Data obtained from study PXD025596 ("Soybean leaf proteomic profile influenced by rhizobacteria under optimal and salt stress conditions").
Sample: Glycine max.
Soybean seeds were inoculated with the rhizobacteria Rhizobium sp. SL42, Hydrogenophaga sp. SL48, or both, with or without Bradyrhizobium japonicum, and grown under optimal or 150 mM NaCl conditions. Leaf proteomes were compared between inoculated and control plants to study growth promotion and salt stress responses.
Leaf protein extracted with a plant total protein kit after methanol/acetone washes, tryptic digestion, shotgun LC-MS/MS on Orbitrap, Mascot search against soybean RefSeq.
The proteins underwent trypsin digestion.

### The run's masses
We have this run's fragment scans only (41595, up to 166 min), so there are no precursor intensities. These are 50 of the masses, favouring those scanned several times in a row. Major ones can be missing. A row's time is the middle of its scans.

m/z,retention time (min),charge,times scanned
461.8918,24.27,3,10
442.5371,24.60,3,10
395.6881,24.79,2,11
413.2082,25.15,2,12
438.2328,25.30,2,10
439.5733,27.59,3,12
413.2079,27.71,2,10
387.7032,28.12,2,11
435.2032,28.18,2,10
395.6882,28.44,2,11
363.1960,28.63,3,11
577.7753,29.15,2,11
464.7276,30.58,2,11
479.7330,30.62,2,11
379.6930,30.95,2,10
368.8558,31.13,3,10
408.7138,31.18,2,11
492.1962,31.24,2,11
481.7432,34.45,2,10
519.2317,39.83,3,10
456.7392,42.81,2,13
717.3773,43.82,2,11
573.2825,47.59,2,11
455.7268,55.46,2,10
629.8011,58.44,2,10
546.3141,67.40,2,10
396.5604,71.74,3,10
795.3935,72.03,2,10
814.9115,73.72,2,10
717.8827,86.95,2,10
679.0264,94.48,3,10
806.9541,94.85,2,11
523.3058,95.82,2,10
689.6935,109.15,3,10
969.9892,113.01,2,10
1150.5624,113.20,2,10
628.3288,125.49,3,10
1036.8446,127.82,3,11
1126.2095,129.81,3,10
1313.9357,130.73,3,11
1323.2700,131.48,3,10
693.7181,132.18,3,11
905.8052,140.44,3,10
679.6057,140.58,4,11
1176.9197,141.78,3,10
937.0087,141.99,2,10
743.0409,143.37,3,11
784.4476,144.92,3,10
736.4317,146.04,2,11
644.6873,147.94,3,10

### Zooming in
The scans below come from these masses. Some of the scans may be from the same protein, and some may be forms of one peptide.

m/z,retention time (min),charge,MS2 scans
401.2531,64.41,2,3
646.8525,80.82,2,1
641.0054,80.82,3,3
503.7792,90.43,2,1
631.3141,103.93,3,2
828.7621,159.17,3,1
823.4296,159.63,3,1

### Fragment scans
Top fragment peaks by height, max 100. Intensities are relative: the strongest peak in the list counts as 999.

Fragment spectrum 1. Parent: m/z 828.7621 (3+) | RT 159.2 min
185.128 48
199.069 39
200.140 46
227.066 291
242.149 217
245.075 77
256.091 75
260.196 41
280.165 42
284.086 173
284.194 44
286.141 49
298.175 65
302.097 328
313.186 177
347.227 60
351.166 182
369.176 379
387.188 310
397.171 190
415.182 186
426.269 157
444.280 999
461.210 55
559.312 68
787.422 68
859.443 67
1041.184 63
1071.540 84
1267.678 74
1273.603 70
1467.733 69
Ions assigned:
int. IA	185.128
b2-H2O	227.066
int. IAG	242.149
b2	245.075
y2	260.196
int. PSL-H2O	280.165
b3-H2O	284.086
int. GII	284.194
int. DGI	286.141
int. PSL	298.175
b3	302.097
int. AGIA	313.186
y3	347.227
a4	387.188
b4-H2O	397.171
b4	415.182
y4-H2O	426.269
y4	444.280
y5	559.312
y7	787.422
y9	1071.540
Putative IDs:
- EDGIIAGIALAEM(ox)IFHEVDPSLK (prob. 90%)
Source protein: nicotinate-nucleotide diphosphorylase (carboxylating) (LOC100776131, I1JHN9)

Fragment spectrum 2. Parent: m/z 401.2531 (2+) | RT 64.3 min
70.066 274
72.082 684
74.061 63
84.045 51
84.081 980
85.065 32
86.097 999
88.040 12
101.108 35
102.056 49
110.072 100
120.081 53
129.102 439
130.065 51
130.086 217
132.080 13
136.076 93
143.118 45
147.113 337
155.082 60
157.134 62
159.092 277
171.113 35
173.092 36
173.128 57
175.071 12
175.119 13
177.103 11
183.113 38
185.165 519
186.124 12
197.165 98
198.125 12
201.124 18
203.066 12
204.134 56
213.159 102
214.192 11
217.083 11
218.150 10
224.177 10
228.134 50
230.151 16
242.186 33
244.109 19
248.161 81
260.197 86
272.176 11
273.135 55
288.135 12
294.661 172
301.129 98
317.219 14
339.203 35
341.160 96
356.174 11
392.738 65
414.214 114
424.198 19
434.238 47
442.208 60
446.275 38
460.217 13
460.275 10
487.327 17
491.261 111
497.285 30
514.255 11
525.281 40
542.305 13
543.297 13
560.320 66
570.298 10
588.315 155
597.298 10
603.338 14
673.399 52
Ions assigned:
immonium K-NH3	84.081
immonium L/I	86.097
a1	101.108
y1-H2O	129.102
y1-NH3	130.086
y1	147.113
immonium W	159.092
y2-H2O	186.124
y2	204.134
a2	214.192
b2-H2O	224.177
b2	242.186
int. WGG	301.129
precursor-NH3 2+	392.738
int. LWGG	414.214
y5-NH3	543.297
y5	560.320
y6	673.399
Putative IDs:
- KLLWGGK (prob. 40%)
- KINKNGK (prob. 20%)
More than one sequence is compatible with the scan.

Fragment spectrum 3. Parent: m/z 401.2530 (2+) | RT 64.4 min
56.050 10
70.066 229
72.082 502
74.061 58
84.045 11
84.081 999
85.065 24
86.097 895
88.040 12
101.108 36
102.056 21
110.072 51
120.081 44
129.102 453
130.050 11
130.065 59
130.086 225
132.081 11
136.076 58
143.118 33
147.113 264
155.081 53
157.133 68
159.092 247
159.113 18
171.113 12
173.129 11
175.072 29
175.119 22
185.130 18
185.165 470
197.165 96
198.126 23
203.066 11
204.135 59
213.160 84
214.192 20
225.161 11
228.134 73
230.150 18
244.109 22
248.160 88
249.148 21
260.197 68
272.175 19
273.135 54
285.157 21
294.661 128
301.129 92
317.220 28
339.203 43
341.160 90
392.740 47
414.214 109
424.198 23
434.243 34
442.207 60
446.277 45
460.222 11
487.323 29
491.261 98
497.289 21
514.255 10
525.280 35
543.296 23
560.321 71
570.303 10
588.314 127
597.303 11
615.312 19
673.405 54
Ions assigned:
immonium K-NH3	84.081
immonium L/I	86.097
a1	101.108
y1-H2O	129.102
y1-NH3	130.086
y1	147.113
immonium W	159.092
y2	204.135
a2	214.192
b2-NH3	225.161
int. WGG	301.129
precursor-NH3 2+	392.740
int. LWGG	414.214
y5-NH3	543.296
y5	560.321
y6	673.405
Putative IDs:
- KLLWGGK (prob. 35%)
- KINKNGK (prob. 25%)
More than one sequence is compatible with the scan.

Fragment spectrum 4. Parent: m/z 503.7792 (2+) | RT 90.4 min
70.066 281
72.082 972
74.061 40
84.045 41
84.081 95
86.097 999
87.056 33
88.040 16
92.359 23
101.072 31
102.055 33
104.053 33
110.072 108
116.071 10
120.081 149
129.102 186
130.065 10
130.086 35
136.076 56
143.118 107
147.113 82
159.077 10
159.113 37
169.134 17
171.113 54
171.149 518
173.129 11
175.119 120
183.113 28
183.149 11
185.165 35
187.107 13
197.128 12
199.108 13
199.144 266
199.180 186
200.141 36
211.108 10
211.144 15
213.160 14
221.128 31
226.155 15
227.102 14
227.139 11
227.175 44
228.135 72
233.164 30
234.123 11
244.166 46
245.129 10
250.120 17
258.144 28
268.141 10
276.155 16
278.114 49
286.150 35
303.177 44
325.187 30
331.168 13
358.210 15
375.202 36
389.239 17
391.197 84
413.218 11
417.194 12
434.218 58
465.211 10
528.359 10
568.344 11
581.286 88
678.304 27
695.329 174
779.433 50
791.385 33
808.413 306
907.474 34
Ions assigned:
immonium V	72.082
immonium Q-NH3	84.045
immonium L/I	86.097
immonium N	87.056
immonium Q	101.072
immonium M	104.053
immonium F	120.081
a2	171.149
y1	175.119
int. VL-CO	185.165
b2	199.144
int. LN-CO	200.141
int. VL	213.160
int. LN	228.135
y2-NH3	286.150
y2	303.177
int. LNF	375.202
y3-NH3	417.194
y3	434.218
y4	581.286
y5-NH3	678.304
y5	695.329
y6-NH3	791.385
y6	808.413
y7	907.474
Putative IDs:
- VVLNFMQR (prob. 99%)
Source protein: nicotinate-nucleotide diphosphorylase (carboxylating) (LOC100776131, I1JHN9)

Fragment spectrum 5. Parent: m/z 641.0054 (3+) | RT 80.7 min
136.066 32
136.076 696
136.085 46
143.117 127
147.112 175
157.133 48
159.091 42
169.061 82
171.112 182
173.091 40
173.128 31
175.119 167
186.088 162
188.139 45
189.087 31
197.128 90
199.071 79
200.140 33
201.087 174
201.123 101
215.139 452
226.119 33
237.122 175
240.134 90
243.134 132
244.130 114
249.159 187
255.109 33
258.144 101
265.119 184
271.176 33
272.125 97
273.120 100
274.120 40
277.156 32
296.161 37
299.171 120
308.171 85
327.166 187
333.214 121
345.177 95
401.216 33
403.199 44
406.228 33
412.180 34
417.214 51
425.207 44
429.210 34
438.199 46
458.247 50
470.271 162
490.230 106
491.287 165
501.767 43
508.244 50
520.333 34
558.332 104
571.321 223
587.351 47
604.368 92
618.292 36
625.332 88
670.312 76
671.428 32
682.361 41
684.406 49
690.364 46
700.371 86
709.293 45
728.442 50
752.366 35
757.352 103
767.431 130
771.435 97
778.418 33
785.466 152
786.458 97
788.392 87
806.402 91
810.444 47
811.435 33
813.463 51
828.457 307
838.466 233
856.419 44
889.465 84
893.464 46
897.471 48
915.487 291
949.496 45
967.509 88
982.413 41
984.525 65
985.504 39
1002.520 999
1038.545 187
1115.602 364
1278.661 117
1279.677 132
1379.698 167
Ions assigned:
immonium Y	136.076
a2	143.117
y1	147.112
b2	171.112
int. VT-CO	173.128
int. GQ	186.088
int. LT-H2O	197.128
int. VT	201.123
int. LT	215.139
int. SGV-H2O	226.119
int. TY-CO	237.122
int. GVT-H2O	240.134
int. SGV	244.130
int. GQS-H2O	255.109
int. GVT	258.144
int. TY	265.119
a3	271.176
int. GQS	273.120
y5-H2O 2+	277.156
b3	299.171
y3	333.214
int. SGVT	345.177
y9 2+	458.247
y4	470.271
y10 2+	501.767
y5	571.321
b7-H2O	625.332
y6	684.406
y13 2+	690.364
y7	771.435
b8-H2O	788.392
b8	806.402
y8-H2O	810.444
y8-NH3	811.435
y8	828.457
y9-H2O	897.471
y9	915.487
y10	1002.520
y11	1115.602
y12	1278.661
Putative IDs:
- IGQSGVTYISSGSLTHSVK (prob. 99%)
Source protein: nicotinate-nucleotide diphosphorylase (carboxylating) (LOC100776131, I1JHN9)

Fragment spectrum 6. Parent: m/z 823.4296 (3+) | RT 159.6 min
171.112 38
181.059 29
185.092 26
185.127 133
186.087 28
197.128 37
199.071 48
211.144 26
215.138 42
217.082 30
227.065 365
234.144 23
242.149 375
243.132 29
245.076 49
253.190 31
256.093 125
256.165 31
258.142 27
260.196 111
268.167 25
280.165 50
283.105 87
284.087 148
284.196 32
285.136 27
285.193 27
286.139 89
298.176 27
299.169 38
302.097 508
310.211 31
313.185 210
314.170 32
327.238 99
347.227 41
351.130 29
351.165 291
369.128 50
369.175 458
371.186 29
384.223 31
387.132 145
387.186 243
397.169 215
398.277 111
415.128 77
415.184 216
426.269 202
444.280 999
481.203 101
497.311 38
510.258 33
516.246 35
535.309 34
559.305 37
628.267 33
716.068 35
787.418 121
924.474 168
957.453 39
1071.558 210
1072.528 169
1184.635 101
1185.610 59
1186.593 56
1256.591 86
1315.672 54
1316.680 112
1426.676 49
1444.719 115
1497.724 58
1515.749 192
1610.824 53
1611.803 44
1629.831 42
Against scan 1, the neutral mass is about 16.00 Da lighter. The peaks in common include scan 1's b3, b4, y2, y3, y4, y5, y7 and y9.
Ions assigned:
int. GI	171.112
int. PS	185.092
int. IA	185.127
a2	217.082
b2-H2O	227.065
int. IAG	242.149
b2	245.076
int. ALA	256.165
y2	260.196
int. PSL-H2O	280.165
b3-H2O	284.087
int. GII	284.196
int. FH	285.136
int. DGI	286.139
int. PSL	298.176
b3	302.097
int. AGIA	313.185
int. LAE	314.170
y3	347.227
a4	387.186
b4-H2O	397.169
b4	415.184
y4-H2O	426.269
y4	444.280
int. HEVD	481.203
b5-H2O	510.258
y5	559.305
y7	787.418
y8	924.474
y9	1071.558
y10	1184.635
y11	1315.672
y12-H2O	1426.676
y12	1444.719
y13-H2O	1497.724
y13	1515.749
y14-H2O	1610.824
y14-NH3	1611.803
Putative IDs:
- EDGIIAGIALAEMIFHEVDPSLK (prob. 99%)
Source protein: nicotinate-nucleotide diphosphorylase (carboxylating) (LOC100776131, I1JHN9)

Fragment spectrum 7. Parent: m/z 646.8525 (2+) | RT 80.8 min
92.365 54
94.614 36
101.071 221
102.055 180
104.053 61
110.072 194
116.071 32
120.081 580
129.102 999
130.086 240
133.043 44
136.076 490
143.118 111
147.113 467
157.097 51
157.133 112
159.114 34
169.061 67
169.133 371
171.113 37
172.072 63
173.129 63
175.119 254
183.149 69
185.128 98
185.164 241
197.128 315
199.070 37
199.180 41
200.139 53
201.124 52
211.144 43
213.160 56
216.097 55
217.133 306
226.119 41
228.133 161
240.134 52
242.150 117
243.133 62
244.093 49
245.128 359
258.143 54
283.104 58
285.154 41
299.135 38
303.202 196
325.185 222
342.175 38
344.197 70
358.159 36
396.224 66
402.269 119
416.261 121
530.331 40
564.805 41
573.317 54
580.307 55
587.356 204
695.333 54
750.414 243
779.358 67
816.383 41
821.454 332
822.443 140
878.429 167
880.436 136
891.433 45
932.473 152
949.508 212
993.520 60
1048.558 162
Ions assigned:
immonium Q	101.071
immonium F	120.081
y1-H2O	129.102
y1-NH3	130.086
immonium Y	136.076
int. AV-CO	143.118
y1	147.113
int. VG	157.097
int. PV-CO	169.133
int. AV	171.113
int. PV	197.128
int. VQ-CO	200.139
a2	217.133
int. VQ	228.133
b2	245.128
int. GGAV	285.154
y3	303.202
int. PVQ	325.185
b3	344.197
int. PVQA	396.224
y4	402.269
y6	530.331
y12-NH3 2+	564.805
y12 2+	573.317
y7	587.356
y8	750.414
y9	821.454
b9	891.433
y10-NH3	932.473
y10	949.508
Putative IDs:
- FPVQAYGGAVGVK (prob. 99%)
Source protein: Uncharacterized protein (SIP1-6, I1KFE8)

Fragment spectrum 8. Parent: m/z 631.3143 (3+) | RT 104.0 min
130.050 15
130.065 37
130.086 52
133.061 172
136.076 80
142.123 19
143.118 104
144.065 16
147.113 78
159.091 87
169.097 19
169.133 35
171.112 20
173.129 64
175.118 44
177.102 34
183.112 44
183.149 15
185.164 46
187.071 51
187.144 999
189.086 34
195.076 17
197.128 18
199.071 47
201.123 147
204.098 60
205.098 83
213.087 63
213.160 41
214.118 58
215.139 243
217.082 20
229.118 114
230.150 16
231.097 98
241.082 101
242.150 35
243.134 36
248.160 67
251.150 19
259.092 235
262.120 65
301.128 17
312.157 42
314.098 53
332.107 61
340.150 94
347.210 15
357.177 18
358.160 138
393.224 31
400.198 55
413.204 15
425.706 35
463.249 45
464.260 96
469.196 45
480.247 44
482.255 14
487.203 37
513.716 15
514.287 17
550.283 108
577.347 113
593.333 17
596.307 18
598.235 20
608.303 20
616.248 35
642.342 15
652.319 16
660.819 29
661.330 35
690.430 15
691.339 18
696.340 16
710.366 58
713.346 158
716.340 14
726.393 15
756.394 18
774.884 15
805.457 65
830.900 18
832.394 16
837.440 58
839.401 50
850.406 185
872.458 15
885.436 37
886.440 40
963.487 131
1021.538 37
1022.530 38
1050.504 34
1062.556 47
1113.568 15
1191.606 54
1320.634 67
Ions assigned:
y1-NH3	130.086
immonium Y	136.076
y1	147.113
int. VL-CO	185.164
a2	187.144
b2-H2O	197.128
int. EV-CO	201.123
int. VL	213.160
b2	215.139
int. EV	229.118
y2-H2O	230.150
int. EE-CO	231.097
int. EE-H2O	241.082
int. LE	243.134
y2	248.160
int. LH	251.150
int. EE	259.092
int. HY	301.128
int. EEV-H2O	340.150
y6 2+	357.177
int. EEV	358.160
y7 2+	425.706
y4	463.249
int. EEVE	487.203
y5	550.283
y10 2+	596.307
y11-NH3 2+	652.319
y11 2+	660.819
y12 2+	710.366
y6	713.346
y13 2+	774.884
y7-H2O	832.394
y14 2+	839.401
y7	850.406
y8	963.487
y9	1062.556
y10	1191.606
y11	1320.634
Putative IDs:
- TLEEVEEVLHYSSQTK (prob. 99%)
Source protein: nicotinate-nucleotide diphosphorylase (carboxylating) (LOC100776131, I1JHN9)

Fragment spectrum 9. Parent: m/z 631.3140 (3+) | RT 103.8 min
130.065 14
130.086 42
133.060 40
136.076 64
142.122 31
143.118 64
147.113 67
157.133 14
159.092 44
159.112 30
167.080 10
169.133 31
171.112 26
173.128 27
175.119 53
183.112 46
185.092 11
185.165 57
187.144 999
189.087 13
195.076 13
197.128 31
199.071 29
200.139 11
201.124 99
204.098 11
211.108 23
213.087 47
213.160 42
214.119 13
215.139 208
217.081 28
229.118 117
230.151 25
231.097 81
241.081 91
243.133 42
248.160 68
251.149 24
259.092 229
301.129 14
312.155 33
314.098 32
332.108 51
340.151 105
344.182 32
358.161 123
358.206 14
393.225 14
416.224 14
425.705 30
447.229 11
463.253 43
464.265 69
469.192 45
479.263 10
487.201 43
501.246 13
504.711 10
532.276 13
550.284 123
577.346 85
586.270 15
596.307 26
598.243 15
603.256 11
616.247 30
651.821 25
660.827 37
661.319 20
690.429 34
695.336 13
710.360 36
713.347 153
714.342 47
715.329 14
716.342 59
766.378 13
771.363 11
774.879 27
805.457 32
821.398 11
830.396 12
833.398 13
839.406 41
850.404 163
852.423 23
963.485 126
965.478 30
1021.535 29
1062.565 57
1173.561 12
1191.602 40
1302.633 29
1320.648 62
Same precursor as scan 8 and at about the same time. The peaks in common include that scan's y9, y10, y10 2+, y11, y11 2+, y12 2+, y13 2+ and y14 2+.
Ions assigned:
y1-NH3	130.086
immonium Y	136.076
y1	147.113
int. VL-CO	185.165
a2	187.144
b2-H2O	197.128
int. EV-CO	201.124
int. EV-H2O	211.108
int. VL	213.160
b2	215.139
int. EV	229.118
y2-H2O	230.151
int. EE-CO	231.097
int. EE-H2O	241.081
int. LE	243.133
y2	248.160
int. LH	251.149
int. EE	259.092
int. HY	301.129
int. EEV-H2O	340.151
b3	344.182
int. EEV	358.161
y3-H2O	358.206
y7 2+	425.705
y4	463.253
int. EVLH	479.263
int. EEVE	487.201
int. LHYS	501.246
y5-H2O	532.276
y5	550.284
y10 2+	596.307
y11-H2O 2+	651.821
y11 2+	660.827
y6-H2O	695.336
y12 2+	710.360
y6	713.347
y13-NH3 2+	766.378
y13 2+	774.879
y14-H2O 2+	830.396
y14 2+	839.406
y7	850.404
y8	963.485
y9	1062.565
y10	1191.602
y11-H2O	1302.633
y11	1320.648
Putative IDs:
- TLEEVEEVLHYSSQTK (prob. 99%)
Source protein: nicotinate-nucleotide diphosphorylase (carboxylating) (LOC100776131, I1JHN9)

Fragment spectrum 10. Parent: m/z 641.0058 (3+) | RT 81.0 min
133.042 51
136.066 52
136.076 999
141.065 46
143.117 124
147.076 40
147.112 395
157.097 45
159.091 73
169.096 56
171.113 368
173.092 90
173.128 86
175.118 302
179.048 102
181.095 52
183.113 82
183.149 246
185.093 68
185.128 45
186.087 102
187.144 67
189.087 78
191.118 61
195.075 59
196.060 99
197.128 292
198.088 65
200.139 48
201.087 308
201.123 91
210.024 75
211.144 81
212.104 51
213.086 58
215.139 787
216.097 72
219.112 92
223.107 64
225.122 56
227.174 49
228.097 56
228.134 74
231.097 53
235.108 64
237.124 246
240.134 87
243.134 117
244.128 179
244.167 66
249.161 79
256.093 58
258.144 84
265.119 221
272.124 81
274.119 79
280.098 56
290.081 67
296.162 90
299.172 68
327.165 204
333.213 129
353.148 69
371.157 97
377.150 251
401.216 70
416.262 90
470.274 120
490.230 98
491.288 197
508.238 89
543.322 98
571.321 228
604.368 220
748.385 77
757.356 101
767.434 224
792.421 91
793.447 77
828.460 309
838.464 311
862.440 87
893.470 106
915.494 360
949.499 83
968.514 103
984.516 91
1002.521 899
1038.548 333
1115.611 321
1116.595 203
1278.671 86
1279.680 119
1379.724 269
Same precursor as scan 5 and at about the same time. Recurring here: that scan's y3, y4, y5, y8, y9, y10, y11 and y12.
Ions assigned:
immonium Y	136.076
a2	143.117
y1	147.112
b2	171.113
int. GVT-H2O	240.134
int. SGV	244.128
int. GVT	258.144
b3	299.172
y3	333.213
y4	470.274
y5	571.321
y8	828.460
y9	915.494
y10-H2O	984.516
y10	1002.521
y11	1115.611
y12	1278.671
y12 M+1	1279.680
y13	1379.724
Putative IDs:
- IGQSGVTYISSGSLTHSVK (prob. 99%)
Source protein: nicotinate-nucleotide diphosphorylase (carboxylating) (LOC100776131, I1JHN9)

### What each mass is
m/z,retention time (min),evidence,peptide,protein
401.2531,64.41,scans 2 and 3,KLLWGGK (only a guess),-
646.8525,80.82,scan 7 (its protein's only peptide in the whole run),FPVQAYGGAVGVK,SIP1-6 (rests on one peptide)
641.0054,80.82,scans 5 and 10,IGQSGVTYISSGSLTHSVK,nicotinate-nucleotide diphosphorylase (carboxylating) (I1JHN9)
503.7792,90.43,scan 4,VVLNFMQR,nicotinate-nucleotide diphosphorylase (carboxylating) (I1JHN9)
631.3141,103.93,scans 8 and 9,TLEEVEEVLHYSSQTK,nicotinate-nucleotide diphosphorylase (carboxylating) (I1JHN9)
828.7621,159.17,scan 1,EDGIIAGIALAEM(ox)IFHEVDPSLK,nicotinate-nucleotide diphosphorylase (carboxylating) (I1JHN9)
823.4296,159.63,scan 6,EDGIIAGIALAEMIFHEVDPSLK,nicotinate-nucleotide diphosphorylase (carboxylating) (I1JHN9)

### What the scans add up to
- Scans 1, 4, 5, 6, 8, 9 and 10: 4 peptides of nicotinate-nucleotide diphosphorylase (carboxylating) (LOC100776131, I1JHN9). These scans cover residues 114-136, 169-176, 269-284 and 336-354 of its 377 residues.